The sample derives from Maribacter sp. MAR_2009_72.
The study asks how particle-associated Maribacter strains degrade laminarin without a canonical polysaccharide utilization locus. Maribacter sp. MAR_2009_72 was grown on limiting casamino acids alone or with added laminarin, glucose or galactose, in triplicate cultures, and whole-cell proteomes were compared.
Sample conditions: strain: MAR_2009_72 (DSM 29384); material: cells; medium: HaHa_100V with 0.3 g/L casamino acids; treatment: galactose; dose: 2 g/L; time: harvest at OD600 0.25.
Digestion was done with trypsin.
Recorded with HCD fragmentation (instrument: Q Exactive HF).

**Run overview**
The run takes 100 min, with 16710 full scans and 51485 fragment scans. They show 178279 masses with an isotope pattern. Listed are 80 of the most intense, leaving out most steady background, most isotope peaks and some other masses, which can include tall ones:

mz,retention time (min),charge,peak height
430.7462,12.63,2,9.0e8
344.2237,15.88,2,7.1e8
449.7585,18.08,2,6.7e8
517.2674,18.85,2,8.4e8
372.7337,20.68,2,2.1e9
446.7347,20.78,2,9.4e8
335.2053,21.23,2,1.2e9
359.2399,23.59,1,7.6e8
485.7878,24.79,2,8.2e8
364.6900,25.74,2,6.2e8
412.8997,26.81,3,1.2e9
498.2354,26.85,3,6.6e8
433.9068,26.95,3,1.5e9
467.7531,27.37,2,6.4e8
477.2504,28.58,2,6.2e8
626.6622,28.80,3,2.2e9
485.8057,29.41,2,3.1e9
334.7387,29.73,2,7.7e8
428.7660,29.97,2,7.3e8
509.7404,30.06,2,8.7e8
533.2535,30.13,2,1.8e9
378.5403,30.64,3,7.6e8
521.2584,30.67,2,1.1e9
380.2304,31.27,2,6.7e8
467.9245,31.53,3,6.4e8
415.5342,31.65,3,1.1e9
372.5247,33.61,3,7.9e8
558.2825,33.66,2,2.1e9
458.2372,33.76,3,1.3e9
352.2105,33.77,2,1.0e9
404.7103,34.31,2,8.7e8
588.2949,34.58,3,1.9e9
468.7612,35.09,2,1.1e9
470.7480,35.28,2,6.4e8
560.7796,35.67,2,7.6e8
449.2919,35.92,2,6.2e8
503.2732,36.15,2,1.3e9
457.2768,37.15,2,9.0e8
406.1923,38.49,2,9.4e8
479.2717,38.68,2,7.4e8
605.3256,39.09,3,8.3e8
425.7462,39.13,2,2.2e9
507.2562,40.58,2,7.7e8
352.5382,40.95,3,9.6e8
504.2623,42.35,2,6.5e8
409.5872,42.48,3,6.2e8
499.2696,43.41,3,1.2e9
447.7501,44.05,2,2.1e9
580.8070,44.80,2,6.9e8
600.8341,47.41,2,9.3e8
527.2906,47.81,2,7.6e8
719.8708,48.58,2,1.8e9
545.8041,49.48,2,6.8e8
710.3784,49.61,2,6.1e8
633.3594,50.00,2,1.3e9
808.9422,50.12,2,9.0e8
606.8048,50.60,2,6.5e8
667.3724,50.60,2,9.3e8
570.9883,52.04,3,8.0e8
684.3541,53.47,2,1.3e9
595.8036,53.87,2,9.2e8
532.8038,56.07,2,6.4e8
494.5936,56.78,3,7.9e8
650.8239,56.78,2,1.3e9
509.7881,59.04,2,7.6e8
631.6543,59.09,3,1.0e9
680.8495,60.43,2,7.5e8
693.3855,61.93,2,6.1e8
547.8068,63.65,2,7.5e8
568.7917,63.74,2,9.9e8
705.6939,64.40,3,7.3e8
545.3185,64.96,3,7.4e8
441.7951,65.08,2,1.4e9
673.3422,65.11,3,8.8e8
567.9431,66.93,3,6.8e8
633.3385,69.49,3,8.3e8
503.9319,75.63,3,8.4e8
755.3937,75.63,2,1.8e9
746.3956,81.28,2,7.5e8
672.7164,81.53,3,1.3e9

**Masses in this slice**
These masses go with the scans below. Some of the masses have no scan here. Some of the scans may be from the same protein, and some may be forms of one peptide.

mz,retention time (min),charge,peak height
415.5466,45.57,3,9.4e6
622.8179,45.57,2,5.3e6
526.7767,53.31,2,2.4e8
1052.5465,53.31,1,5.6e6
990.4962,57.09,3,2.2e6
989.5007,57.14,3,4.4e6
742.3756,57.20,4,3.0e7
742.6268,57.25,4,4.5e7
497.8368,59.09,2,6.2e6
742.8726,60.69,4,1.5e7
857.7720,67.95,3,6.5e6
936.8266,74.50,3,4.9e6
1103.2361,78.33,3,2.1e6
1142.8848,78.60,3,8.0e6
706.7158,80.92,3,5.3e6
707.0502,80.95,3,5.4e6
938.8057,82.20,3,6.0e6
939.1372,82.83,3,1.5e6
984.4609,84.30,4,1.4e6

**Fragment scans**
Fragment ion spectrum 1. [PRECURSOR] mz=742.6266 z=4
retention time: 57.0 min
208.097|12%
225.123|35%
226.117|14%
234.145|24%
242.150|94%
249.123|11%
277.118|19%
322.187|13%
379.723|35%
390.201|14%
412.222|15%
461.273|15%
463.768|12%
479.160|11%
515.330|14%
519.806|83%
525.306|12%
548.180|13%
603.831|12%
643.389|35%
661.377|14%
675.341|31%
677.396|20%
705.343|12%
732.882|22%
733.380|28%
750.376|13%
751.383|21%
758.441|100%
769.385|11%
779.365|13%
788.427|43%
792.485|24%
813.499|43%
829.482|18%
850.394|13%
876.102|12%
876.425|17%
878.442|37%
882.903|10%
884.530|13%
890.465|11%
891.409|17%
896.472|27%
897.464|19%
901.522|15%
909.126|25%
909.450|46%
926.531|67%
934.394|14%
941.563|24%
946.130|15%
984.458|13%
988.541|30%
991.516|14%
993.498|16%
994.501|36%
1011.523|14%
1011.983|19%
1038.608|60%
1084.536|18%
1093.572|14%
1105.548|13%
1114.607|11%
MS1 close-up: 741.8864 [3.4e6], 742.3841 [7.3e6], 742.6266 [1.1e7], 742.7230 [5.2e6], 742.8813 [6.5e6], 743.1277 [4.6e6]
What it could be:
  LQVGYTHFNDYRNPFSTPAPSINISK selected as M+1 (very likely)
Peak annotations: y(2) = 234.145, y(4) = 461.273, y(6) = 661.377, y(7) = 758.441, y(7)^2+ = 379.723, y(8) = 829.482, y(9) = 926.531, y(9)^2+ = 463.768, y(11) = 1114.607, y(16)^2+ = 896.472, y(19)^2+ = 1084.536, y(23)^3+ = 876.102, y(24)^3+ = 909.126, b(2) = 242.150, b(20)^3+ = 769.385, y(6)-H2O = 643.389, y(6)-H2O^2+ = 322.187, b(2)-NH3 = 225.123, b(17)-H2O^2+ = 1011.983, internal PSIN = 412.222, internal PSINI = 525.306

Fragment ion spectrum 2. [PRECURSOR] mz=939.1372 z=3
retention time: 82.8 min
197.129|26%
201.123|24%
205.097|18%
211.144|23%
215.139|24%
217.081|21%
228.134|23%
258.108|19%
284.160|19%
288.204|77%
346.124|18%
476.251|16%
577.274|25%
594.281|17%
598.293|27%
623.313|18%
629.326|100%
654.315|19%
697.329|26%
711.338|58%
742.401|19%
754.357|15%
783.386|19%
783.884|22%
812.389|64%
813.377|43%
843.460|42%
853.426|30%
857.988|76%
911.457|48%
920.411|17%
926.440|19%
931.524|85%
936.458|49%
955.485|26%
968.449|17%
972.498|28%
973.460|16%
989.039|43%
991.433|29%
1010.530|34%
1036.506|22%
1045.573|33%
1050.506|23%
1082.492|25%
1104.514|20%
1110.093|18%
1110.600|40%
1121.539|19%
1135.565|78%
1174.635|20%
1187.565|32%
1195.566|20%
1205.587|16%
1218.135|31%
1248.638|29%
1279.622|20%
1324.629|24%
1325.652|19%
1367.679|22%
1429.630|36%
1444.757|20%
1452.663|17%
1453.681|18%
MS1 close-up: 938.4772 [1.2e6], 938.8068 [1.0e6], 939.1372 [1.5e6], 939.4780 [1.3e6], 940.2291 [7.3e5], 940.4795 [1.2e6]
What it could be:
  HMLDTVGVDNLEQLIYETIPEDIR selected as M+2 (very likely)
Peak annotations: y(2) = 288.204, y(5) = 629.326, y(6) = 742.401, y(7) = 843.460, y(8) = 972.498, y(9) = 1135.565, y(10) = 1248.638, b(6) = 697.329, b(7) = 754.357, b(8) = 853.426, b(9) = 968.449, b(10) = 1082.492, b(11) = 1195.566, b(11)^2+ = 598.293, b(12) = 1324.629, b(13) = 1452.663, b(14)^2+ = 783.386, b(18)^2+ = 1036.506, y(8)-NH3 = 955.485, b(14)^2+ isotope = 783.884

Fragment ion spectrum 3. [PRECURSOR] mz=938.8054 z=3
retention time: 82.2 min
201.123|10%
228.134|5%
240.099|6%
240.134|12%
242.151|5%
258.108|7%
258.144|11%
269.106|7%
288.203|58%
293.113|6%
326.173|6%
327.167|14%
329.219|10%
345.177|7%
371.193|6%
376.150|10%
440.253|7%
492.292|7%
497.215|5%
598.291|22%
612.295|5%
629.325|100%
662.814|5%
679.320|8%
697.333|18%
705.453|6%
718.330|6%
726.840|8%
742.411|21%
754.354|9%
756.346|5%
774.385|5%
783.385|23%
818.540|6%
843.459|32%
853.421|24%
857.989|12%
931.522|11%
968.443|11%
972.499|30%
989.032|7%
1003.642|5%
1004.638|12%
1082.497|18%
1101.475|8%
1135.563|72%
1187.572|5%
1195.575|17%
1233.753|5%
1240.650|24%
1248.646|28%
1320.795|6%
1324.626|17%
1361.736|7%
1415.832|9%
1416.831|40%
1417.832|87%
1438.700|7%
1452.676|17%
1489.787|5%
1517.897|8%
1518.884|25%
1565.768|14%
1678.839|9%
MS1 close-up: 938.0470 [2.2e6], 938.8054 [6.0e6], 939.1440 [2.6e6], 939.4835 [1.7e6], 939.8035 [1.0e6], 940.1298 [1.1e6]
What it could be:
  HMLDTVGVDNLEQLIYETIPEDIR selected as M+1 (near certain)
Peak annotations: y(2) = 288.203, y(5) = 629.325, y(6) = 742.411, y(7) = 843.459, y(8) = 972.499, y(9) = 1135.563, y(10) = 1248.646, y(11) = 1361.736, y(12) = 1489.787, b(2) = 269.106, b(4) = 497.215, b(6) = 697.333, b(7) = 754.354, b(8) = 853.421, b(9) = 968.443, b(10) = 1082.497, b(11) = 1195.575, b(11)^2+ = 598.291, b(12) = 1324.626, b(12)^2+ = 662.814, b(13) = 1452.676, b(13)^2+ = 726.840, b(14) = 1565.768, b(14)^2+ = 783.385, b(15) = 1678.839, y(5)-NH3 = 612.295, b(6)-H2O = 679.320, b(13)-NH3^2+ = 718.330, b(14)-H2O^2+ = 774.385, internal TV = 201.123, internal NL = 228.134, internal EQ-H2O = 240.099, internal TVG-H2O = 240.134, internal QL = 242.151, internal EQ = 258.108, internal TVG = 258.144, internal YE = 293.113, internal LEQ = 371.193

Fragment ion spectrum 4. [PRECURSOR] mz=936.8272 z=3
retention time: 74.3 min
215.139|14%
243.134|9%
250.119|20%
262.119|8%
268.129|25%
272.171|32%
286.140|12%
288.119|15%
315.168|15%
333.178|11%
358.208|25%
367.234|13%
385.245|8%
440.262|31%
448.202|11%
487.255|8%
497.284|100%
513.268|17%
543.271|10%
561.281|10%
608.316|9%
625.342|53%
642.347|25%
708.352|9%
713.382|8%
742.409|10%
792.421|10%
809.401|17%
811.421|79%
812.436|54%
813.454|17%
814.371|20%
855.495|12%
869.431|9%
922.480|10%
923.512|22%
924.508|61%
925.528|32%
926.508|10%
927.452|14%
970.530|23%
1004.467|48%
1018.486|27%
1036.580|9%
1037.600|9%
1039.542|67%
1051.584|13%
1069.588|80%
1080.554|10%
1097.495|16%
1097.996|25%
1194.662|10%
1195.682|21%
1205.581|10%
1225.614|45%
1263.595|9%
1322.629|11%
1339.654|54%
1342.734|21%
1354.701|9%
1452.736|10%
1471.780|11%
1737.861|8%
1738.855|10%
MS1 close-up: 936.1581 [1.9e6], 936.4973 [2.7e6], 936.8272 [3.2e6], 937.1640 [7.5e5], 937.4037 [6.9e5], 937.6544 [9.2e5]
What it could be:
  GSIGIGKEIDVPSTLNWDLWQGPAPR selected as M+2 (near certain)
Peak annotations: y(2) = 272.171, y(4) = 440.262, y(5) = 497.284, y(6) = 625.342, y(7) = 811.421, y(8) = 924.508, y(9) = 1039.542, y(10) = 1225.614, y(11) = 1339.654, y(12) = 1452.736, y(15) = 1737.861, y(15)^2+ = 869.431, b(4) = 315.168, b(8) = 742.409, b(9) = 855.495, b(10) = 970.530, b(11) = 1069.588, y(6)-NH3 = 608.316, y(11)-NH3 = 1322.629, b(11)-H2O = 1051.584, internal TL = 215.139, internal EI = 243.134, internal PST-H2O = 268.129, internal PST = 286.140, internal PSTLN = 513.268, y(15) isotope = 1738.855

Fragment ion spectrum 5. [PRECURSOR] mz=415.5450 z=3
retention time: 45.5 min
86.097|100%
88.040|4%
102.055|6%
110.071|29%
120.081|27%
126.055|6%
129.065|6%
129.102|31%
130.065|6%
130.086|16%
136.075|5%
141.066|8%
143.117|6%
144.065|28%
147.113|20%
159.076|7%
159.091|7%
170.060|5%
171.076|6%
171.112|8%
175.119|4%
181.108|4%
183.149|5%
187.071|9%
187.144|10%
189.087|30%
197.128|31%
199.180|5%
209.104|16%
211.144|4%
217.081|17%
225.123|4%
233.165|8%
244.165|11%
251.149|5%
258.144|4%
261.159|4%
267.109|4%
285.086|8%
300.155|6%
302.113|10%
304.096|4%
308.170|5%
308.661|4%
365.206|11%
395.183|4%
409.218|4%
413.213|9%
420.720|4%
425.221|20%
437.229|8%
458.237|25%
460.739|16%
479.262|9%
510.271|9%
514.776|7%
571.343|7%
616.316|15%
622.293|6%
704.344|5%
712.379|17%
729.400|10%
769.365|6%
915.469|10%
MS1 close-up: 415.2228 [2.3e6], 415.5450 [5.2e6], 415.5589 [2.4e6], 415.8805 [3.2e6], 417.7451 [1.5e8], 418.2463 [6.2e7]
What it could be:
  DTIGELHNAFK (very likely)
Peak annotations: y(1) = 147.113, y(4) = 479.262, y(5) = 616.316, y(5)^2+ = 308.661, y(6) = 729.400, y(6)^2+ = 365.206, y(8) = 915.469, y(8)^2+ = 458.237, y(9)^2+ = 514.776, b(2) = 217.081, y(1)-H2O = 129.102, y(1)-NH3 = 130.086, y(5)-NH3^2+ = 300.155, y(6)-NH3 = 712.379, y(7)-H2O^2+ = 420.720, a(1) = 88.040, a(2) = 189.087, internal IG-CO = 143.117, internal GE-CO = 159.076, internal IG = 171.112, internal GE = 187.071, internal LH = 251.149, immonium L/I = 86.097, immonium E = 102.055, immonium H = 110.071, immonium F = 120.081

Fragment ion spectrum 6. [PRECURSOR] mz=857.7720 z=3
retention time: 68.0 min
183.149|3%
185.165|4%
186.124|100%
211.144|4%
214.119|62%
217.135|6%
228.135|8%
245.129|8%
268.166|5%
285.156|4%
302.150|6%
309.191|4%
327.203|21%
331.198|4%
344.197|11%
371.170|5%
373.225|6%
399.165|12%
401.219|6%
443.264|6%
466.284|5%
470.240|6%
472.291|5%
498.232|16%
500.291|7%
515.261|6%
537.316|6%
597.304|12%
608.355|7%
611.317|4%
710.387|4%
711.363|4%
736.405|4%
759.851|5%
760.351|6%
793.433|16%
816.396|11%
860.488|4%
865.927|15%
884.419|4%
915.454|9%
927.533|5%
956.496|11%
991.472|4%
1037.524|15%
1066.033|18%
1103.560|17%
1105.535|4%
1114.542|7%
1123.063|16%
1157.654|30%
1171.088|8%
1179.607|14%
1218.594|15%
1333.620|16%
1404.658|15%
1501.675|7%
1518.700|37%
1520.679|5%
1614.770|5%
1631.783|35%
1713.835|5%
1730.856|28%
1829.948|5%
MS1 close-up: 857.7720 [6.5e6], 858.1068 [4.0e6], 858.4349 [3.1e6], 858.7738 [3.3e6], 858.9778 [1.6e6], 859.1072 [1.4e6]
What it could be:
  NVINGPFVVINADDFYGQAAYRK (near certain)
Peak annotations: y(3) = 466.284, y(4) = 537.316, y(5) = 608.355, y(6) = 736.405, y(7) = 793.433, y(8) = 956.496, y(9) = 1103.560, y(10) = 1218.594, y(11) = 1333.620, y(12) = 1404.658, y(13) = 1518.700, y(13)^2+ = 759.851, y(14) = 1631.783, y(14)^2+ = 816.396, y(15) = 1730.856, y(15)^2+ = 865.927, y(16)^2+ = 915.454, y(18)^2+ = 1037.524, y(19)^2+ = 1066.033, y(20)^2+ = 1123.063, y(21)^2+ = 1179.607, b(2) = 214.119, b(3) = 327.203, y(8)-NH3^2+ = 470.240, y(13)-NH3 = 1501.675, y(14)-NH3 = 1614.770, y(15)-NH3 = 1713.835, y(20)-NH3^2+ = 1114.542, y(21)-NH3^2+ = 1171.088, b(3)-H2O = 309.191, a(2) = 186.124, internal PF-CO = 217.135, internal IN = 228.135, internal PF = 245.129, internal ING = 285.156, internal GPF = 302.150, internal PFV = 344.197, internal GPFV = 401.219, internal PFVV = 443.264, y(13)^2+ isotope = 760.351

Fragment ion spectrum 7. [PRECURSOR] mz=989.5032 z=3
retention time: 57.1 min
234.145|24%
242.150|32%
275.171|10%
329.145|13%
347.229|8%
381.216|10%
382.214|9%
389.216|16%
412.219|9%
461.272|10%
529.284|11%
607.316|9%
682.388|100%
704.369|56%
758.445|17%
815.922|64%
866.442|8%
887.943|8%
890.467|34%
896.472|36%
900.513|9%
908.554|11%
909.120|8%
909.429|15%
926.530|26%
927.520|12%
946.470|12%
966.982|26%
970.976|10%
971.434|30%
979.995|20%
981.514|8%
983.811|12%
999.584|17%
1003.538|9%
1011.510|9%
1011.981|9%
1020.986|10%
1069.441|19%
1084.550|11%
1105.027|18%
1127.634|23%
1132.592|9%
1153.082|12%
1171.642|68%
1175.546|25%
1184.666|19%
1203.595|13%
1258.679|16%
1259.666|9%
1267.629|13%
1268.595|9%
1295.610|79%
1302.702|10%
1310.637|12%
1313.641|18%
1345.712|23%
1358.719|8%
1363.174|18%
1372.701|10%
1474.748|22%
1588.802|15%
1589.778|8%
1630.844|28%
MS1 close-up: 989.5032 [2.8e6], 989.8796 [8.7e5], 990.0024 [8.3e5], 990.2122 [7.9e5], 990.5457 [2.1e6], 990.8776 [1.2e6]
What it could be:
  LQVGYTHFNDYRNPFSTPAPSINISK (near certain)
Peak annotations: y(2) = 234.145, y(3) = 347.229, y(4) = 461.272, y(7) = 758.445, y(9) = 926.530, y(13) = 1358.719, y(16)^2+ = 896.472, y(19)^2+ = 1084.550, y(20)^2+ = 1153.082, y(21)^2+ = 1203.595, y(23)^2+ = 1313.641, y(24)^2+ = 1363.174, y(24)^3+ = 909.120, b(2) = 242.150, b(8) = 946.470, b(10) = 1175.546, b(17)^2+ = 1020.986, b(19)^2+ = 1105.027, b(23)^2+ = 1310.637, b(4)-NH3 = 381.216, b(17)-H2O^2+ = 1011.981, precursor-NH3^3+ = 983.811, internal PSIN = 412.219

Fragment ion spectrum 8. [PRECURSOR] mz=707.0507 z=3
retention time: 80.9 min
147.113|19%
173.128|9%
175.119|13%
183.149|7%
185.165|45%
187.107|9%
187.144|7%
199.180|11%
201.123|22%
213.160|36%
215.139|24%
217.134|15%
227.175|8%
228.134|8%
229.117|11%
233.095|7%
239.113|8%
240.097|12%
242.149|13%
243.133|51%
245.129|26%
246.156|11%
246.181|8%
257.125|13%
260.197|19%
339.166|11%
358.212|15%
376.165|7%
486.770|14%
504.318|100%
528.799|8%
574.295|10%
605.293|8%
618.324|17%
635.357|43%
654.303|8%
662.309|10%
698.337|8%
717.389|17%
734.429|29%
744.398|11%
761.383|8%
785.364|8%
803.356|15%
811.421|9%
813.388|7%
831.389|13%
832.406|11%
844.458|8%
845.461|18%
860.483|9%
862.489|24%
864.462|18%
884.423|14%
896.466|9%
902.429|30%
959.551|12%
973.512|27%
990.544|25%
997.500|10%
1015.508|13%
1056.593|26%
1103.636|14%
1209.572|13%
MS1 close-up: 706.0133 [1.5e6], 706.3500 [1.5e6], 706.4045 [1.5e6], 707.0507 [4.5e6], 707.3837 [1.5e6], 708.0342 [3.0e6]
What it could be:
  LVMTEEGAALIQQVMPFIK selected as M+1 (near certain)
Peak annotations: y(1) = 147.113, y(2) = 260.197, y(4) = 504.318, y(5) = 635.357, y(6) = 734.429, y(7) = 862.489, y(8) = 990.544, y(9) = 1103.636, b(2) = 213.160, b(5) = 574.295, b(8) = 831.389, b(9) = 902.429, b(10) = 1015.508, y(7)-NH3 = 845.461, y(8)-NH3 = 973.512, b(8)-H2O = 813.388, b(9)-H2O = 884.423, b(10)-H2O = 997.500, a(2) = 185.165, internal LI-CO = 199.180, internal PF-CO = 217.134, internal LI = 227.175, internal QV = 228.134, internal MT = 233.095, internal IQ = 242.149, internal PF = 245.129, internal QQ = 257.125, internal PFI = 358.212

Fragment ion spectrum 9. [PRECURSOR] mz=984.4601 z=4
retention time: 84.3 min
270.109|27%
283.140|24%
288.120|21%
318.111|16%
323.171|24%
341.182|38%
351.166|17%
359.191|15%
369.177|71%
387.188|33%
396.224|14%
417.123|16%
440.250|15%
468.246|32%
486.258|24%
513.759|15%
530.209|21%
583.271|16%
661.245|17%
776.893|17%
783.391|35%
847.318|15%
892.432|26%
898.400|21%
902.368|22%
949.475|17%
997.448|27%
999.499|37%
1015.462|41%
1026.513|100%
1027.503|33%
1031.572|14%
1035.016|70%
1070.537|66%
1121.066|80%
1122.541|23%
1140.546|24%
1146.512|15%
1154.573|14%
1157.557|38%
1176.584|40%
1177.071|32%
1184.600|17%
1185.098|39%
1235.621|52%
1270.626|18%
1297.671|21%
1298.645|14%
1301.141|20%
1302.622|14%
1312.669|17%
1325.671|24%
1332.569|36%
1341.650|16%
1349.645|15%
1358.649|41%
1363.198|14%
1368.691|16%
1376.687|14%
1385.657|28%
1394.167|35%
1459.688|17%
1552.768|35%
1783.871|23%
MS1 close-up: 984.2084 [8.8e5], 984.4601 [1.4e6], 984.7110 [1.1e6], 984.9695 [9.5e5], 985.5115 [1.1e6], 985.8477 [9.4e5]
What it could be:
  EGTVVDADDLMADMTQTAATISEELGKLEDYSKEEK selected as M+2 (near certain)
Peak annotations: y(6) = 783.391, y(9) = 1140.546, y(11) = 1325.671, y(15) = 1783.871, y(15)^2+ = 892.432, y(17)^2+ = 999.499, y(18)^2+ = 1035.016, y(19)^2+ = 1070.537, y(20)^2+ = 1121.066, y(21)^2+ = 1185.098, y(22)^2+ = 1235.621, y(23)^2+ = 1301.141, y(24)^2+ = 1358.649, y(25)^2+ = 1394.167, y(26)^2+ = 1459.688, b(3) = 288.120, b(4) = 387.188, b(5) = 486.258, b(9) = 902.368, b(10) = 1015.462, b(11) = 1146.512, b(13) = 1332.569, y(9)-H2O = 1122.541, y(18)-NH3^2+ = 1026.513, y(21)-NH3^2+ = 1176.584, y(24)-H2O^2+ = 1349.645, y(25)-NH3^2+ = 1385.657, b(3)-H2O = 270.109, b(4)-H2O = 369.177, b(5)-H2O = 468.246, b(6)-H2O = 583.271, b(10)-H2O = 997.448, a(4) = 359.191, internal MAD = 318.111, internal DADD = 417.123

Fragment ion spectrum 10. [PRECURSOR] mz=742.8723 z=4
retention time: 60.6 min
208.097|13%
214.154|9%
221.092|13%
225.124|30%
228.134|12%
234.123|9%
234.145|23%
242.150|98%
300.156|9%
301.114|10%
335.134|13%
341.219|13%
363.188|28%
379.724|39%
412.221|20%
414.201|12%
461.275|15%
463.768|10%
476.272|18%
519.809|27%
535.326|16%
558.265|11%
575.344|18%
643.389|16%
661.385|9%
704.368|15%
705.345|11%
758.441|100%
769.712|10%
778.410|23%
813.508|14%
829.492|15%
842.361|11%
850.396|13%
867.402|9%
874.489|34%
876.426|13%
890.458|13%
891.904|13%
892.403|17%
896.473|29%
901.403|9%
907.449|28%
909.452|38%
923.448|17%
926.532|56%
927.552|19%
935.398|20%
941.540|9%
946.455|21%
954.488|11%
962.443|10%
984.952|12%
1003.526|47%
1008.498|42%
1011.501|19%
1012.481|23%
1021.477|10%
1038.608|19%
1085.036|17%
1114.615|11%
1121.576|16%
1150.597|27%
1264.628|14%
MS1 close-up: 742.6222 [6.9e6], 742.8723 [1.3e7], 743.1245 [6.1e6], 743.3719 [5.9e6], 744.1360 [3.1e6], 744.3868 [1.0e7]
What it could be:
  LQVGYTHFN(+0.98)DYRNPFSTPAPSINISK selected as M+1 (likely)
  LQVGYTHFNDYRN(+0.98)PFSTPAPSINISK selected as M+1 (long shot)
Peak annotations (top candidate): y(2) = 234.145, y(4) = 461.275, y(6) = 661.385, y(7) = 758.441, y(7)^2+ = 379.724, y(9) = 926.532, y(9)^2+ = 463.768, y(11) = 1114.615, y(16)^2+ = 896.473, y(18)^2+ = 1011.501, y(19)^2+ = 1085.036, y(23)^3+ = 876.426, y(24)^3+ = 909.452, b(2) = 242.150, b(3) = 341.219, b(17)^2+ = 1021.477, b(2)-NH3 = 225.124, b(16)-NH3^2+ = 962.443, b(17)-H2O^2+ = 1012.481, a(2) = 214.154, internal GY = 221.092, internal QV = 228.134, internal PSIN = 412.221

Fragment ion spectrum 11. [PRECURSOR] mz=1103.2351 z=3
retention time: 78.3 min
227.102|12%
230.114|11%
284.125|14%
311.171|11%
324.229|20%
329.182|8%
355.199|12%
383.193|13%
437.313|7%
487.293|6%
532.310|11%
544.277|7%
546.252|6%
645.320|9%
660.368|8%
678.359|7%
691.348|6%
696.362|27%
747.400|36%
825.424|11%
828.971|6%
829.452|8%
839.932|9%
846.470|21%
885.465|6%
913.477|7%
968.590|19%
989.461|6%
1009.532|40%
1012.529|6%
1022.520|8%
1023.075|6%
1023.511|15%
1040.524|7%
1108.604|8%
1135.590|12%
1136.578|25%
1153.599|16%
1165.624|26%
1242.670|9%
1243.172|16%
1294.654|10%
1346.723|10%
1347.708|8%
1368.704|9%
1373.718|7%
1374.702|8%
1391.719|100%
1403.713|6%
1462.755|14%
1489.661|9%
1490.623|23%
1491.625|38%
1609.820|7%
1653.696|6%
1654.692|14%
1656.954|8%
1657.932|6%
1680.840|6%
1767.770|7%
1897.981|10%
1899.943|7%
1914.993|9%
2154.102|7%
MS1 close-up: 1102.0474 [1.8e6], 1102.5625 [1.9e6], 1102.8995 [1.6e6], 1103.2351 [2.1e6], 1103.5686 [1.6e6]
What it could be:
  QTVFADQLHLPIGFEFAPEGVYVSQGTNLK selected as M+2 (near certain)
Peak annotations: y(5) = 532.310, y(6) = 660.368, y(7) = 747.400, y(8) = 846.470, y(9) = 1009.532, y(10) = 1108.604, y(11) = 1165.624, y(12) = 1294.654, y(13) = 1391.719, y(13)^2+ = 696.362, y(14) = 1462.755, y(15) = 1609.820, b(2) = 230.114, b(3) = 329.182, b(9) = 1040.524, b(10) = 1153.599, b(17) = 1914.993, y(13)-H2O = 1373.718, y(13)-NH3 = 1374.702, b(3)-H2O = 311.171, b(10)-H2O = 1135.590, b(10)-NH3 = 1136.578, b(12)-NH3 = 1346.723, b(15)-H2O^2+ = 839.932, b(16)-H2O^2+ = 913.477, internal PE = 227.102, internal PEG = 284.125, internal LPI = 324.229, internal PEGV = 383.193, internal PIGFE = 544.277, internal PIGFEF = 691.348

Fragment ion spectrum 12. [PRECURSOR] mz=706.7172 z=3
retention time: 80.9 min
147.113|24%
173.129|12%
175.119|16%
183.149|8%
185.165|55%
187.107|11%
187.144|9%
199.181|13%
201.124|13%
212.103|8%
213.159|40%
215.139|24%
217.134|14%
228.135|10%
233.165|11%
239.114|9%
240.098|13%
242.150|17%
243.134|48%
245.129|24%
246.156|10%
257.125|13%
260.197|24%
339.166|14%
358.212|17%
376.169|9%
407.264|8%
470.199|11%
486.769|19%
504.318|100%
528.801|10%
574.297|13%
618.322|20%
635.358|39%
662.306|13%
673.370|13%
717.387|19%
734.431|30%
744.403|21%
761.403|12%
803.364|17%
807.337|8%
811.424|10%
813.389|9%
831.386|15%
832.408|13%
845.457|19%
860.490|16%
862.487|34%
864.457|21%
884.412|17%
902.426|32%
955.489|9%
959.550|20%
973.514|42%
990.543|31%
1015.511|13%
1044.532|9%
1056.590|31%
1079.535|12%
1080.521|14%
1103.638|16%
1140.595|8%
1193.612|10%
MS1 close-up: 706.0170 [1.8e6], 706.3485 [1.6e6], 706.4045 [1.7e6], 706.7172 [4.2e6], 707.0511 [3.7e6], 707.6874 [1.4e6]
What it could be:
  LVMTEEGAALIQQVMPFIK (near certain)
Peak annotations: y(1) = 147.113, y(2) = 260.197, y(3) = 407.264, y(4) = 504.318, y(5) = 635.358, y(6) = 734.431, y(7) = 862.487, y(8) = 990.543, y(9) = 1103.638, b(2) = 213.159, b(5) = 574.297, b(8) = 831.386, b(9) = 902.426, b(10) = 1015.511, y(5)-NH3 = 618.322, y(7)-NH3 = 845.457, y(8)-NH3 = 973.514, b(8)-H2O = 813.389, b(9)-H2O = 884.412, a(2) = 185.165, internal PF-CO = 217.134, internal QV = 228.135, internal IQ = 242.150, internal PF = 245.129, internal QQ = 257.125, internal PFI = 358.212, internal MPF = 376.169

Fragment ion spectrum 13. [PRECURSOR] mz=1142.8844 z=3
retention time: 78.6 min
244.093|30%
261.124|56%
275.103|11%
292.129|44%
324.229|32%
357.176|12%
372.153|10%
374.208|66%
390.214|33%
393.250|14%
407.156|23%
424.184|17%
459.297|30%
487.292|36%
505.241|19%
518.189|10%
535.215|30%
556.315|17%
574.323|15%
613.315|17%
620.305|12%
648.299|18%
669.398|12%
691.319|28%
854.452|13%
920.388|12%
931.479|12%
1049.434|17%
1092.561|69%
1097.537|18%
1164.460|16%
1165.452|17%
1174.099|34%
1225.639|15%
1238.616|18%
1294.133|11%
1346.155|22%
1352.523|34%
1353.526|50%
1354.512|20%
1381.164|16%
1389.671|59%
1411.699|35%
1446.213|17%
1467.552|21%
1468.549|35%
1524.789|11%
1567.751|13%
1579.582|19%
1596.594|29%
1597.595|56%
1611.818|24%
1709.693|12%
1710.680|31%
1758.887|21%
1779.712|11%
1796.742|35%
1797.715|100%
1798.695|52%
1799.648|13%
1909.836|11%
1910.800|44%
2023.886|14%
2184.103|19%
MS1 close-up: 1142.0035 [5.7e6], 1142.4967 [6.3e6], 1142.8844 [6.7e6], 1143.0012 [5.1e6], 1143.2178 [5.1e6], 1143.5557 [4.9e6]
What it could be:
  YQDQISSQEYPTNLFSLGEKNELQSFFGR selected as M+1 (near certain)
Peak annotations: y(5) = 613.315, y(7) = 854.452, y(9) = 1097.537, y(10) = 1225.639, y(12) = 1411.699, y(13) = 1524.789, y(14) = 1611.818, y(15) = 1758.887, y(19) = 2184.103, y(19)^2+ = 1092.561, y(20)^2+ = 1174.099, y(21)^2+ = 1238.616, y(23)^2+ = 1346.155, y(24)^2+ = 1389.671, y(25)^2+ = 1446.213, y(27)^2+ = 1567.751, b(2) = 292.129, b(3) = 407.156, b(4) = 535.215, b(5) = 648.299, y(22)-NH3^2+ = 1294.133, y(24)-NH3^2+ = 1381.164, b(2)-NH3 = 275.103, b(4)-NH3 = 518.189, a(5) = 620.305, internal DQI = 357.176, internal QDQ = 372.153

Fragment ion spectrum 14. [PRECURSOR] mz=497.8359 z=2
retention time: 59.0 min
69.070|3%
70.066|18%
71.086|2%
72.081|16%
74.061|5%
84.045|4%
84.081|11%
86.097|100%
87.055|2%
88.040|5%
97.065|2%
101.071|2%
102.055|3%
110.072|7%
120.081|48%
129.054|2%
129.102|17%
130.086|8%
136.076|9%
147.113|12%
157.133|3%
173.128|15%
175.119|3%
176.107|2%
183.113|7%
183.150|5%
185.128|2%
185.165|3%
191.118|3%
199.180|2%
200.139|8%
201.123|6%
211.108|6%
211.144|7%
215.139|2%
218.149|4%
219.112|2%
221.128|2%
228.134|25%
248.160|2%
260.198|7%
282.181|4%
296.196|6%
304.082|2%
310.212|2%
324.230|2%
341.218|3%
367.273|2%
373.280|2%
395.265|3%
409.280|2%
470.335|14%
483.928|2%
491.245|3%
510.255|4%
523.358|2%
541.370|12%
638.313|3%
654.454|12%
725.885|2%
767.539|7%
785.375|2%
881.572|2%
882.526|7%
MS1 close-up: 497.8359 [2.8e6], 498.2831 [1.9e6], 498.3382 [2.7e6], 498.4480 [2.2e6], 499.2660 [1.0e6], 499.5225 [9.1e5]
What it could be:
  INILAPIIK (near certain)
Peak annotations: y(1) = 147.113, y(2) = 260.198, y(3) = 373.280, y(4) = 470.335, y(5) = 541.370, y(6) = 654.454, y(7) = 767.539, b(2) = 228.134, b(3) = 341.218, y(1)-H2O = 129.102, y(1)-NH3 = 130.086, b(2)-NH3 = 211.108, a(2) = 200.139, internal LA-CO = 157.133, internal PI-CO = 183.150, internal LA = 185.128, internal PI = 211.144, internal LAP = 282.181, internal PII = 324.230, internal ILAP = 395.265, immonium P = 70.066, immonium K-NH3 = 84.081, immonium L/I = 86.097, immonium N = 87.055

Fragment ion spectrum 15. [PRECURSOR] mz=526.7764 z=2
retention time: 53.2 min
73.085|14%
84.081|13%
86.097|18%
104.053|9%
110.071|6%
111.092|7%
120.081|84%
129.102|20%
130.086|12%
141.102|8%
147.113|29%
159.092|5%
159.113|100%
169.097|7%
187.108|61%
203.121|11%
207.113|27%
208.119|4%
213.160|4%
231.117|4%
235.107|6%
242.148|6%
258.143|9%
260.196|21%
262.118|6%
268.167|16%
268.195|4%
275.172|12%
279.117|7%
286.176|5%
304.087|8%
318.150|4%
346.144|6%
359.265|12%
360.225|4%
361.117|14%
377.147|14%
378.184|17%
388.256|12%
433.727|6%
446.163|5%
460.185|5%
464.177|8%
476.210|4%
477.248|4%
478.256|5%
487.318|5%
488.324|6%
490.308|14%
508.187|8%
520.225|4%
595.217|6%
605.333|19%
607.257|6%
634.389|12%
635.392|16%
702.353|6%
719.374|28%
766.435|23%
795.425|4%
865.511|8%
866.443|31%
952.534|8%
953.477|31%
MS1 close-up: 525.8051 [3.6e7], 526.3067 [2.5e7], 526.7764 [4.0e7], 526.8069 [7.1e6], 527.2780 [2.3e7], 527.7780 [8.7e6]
What it could be:
  VSFNDMVLK (near certain)
Protein: Dihydrolipoamide acetyltransferase component of pyruvate dehydrogenase complex (SAMN05192545_0250, A0ABY0U274, Maribacter dokdonensis)
Peak annotations: y(1) = 147.113, y(2) = 260.196, y(3) = 359.265, y(4) = 490.308, y(5) = 605.333, y(6) = 719.374, y(7) = 866.443, y(7)^2+ = 433.727, y(8) = 953.477, y(8)^2+ = 477.248, b(2) = 187.108, y(1)-H2O = 129.102, y(1)-NH3 = 130.086, y(6)-NH3 = 702.353, b(2)-H2O = 169.097, a(2) = 159.113, internal MV-CO = 203.121, internal SF-CO = 207.113, internal VL = 213.160, internal MV = 231.117, internal SF = 235.107, internal FN = 262.118, internal DMV = 346.144, internal NDM = 361.117, internal FND = 377.147, internal NDMV = 460.185, internal SFND = 464.177, internal FNDM = 508.187, immonium K-NH3 = 84.081, immonium L/I = 86.097, immonium M = 104.053, immonium F = 120.081

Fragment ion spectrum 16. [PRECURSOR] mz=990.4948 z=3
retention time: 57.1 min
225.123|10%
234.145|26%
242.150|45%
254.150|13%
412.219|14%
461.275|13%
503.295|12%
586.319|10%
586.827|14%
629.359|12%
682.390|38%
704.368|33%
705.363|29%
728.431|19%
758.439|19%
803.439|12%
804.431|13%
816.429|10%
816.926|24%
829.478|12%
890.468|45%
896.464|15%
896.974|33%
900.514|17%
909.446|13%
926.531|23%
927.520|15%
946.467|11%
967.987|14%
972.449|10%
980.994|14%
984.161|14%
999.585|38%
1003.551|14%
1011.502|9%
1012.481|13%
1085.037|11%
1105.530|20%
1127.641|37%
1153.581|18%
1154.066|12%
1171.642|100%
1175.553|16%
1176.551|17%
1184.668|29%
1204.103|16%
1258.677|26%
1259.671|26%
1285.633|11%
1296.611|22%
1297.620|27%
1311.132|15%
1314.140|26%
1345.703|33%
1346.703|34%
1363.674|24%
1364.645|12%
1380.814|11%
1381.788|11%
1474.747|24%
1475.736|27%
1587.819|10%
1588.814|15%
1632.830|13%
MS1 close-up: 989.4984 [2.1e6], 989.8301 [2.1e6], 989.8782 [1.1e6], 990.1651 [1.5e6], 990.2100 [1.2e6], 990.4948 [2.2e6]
What it could be:
  LQVGYTHFNDYRN(+0.98)PFSTPAPSINISK selected as M+2 (likely)
  LQVGYTHFN(+0.98)DYRNPFSTPAPSINISK selected as M+2 (long shot)
Peak annotations (top candidate): y(2) = 234.145, y(4) = 461.275, y(7) = 758.439, y(8) = 829.478, y(9) = 926.531, y(16)^2+ = 896.974, y(18)^2+ = 1011.502, y(19)^2+ = 1085.037, y(20)^2+ = 1153.581, y(21)^2+ = 1204.103, y(22)^2+ = 1285.633, y(23)^2+ = 1314.140, y(24)^2+ = 1363.674, y(24)^3+ = 909.446, b(2) = 242.150, b(8) = 946.467, b(10) = 1175.553, b(19)^2+ = 1105.530, b(20)^2+ = 1154.066, b(23)^2+ = 1311.132, b(2)-NH3 = 225.123, b(17)-H2O^2+ = 1012.481, precursor-NH3^3+ = 984.161, internal PSIN = 412.219, b(10) isotope = 1176.551

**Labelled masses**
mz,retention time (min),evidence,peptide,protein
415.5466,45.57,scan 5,DTIGELHNAFK,-
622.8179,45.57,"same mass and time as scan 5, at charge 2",DTIGELHNAFK,-
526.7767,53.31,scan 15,VSFNDMVLK,Dihydrolipoamide acetyltransferase component of pyruvate dehydrogenase complex (A0ABY0U274)
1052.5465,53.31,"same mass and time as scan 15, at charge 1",VSFNDMVLK,Dihydrolipoamide acetyltransferase component of pyruvate dehydrogenase complex (A0ABY0U274)
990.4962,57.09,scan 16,LQVGYTHFNDYRN(+0.98)PFSTPAPSINISK selected as M+2 (uncertain),-
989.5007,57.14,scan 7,LQVGYTHFNDYRNPFSTPAPSINISK,-
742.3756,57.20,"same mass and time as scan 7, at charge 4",LQVGYTHFNDYRNPFSTPAPSINISK,-
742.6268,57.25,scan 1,LQVGYTHFNDYRNPFSTPAPSINISK selected as M+1,-
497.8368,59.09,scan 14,INILAPIIK,-
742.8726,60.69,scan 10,LQVGYTHFN(+0.98)DYRNPFSTPAPSINISK selected as M+1 (uncertain),-
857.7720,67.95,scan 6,NVINGPFVVINADDFYGQAAYRK,-
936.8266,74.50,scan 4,GSIGIGKEIDVPSTLNWDLWQGPAPR selected as M+2,-
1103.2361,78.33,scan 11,QTVFADQLHLPIGFEFAPEGVYVSQGTNLK selected as M+2,-
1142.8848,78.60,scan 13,YQDQISSQEYPTNLFSLGEKNELQSFFGR selected as M+1,-
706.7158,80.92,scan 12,LVMTEEGAALIQQVMPFIK,-
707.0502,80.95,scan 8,LVMTEEGAALIQQVMPFIK selected as M+1,-
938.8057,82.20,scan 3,HMLDTVGVDNLEQLIYETIPEDIR selected as M+1,-
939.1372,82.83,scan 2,HMLDTVGVDNLEQLIYETIPEDIR selected as M+2,-
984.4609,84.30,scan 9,EGTVVDADDLMADMTQTAATISEELGKLEDYSKEEK selected as M+2,-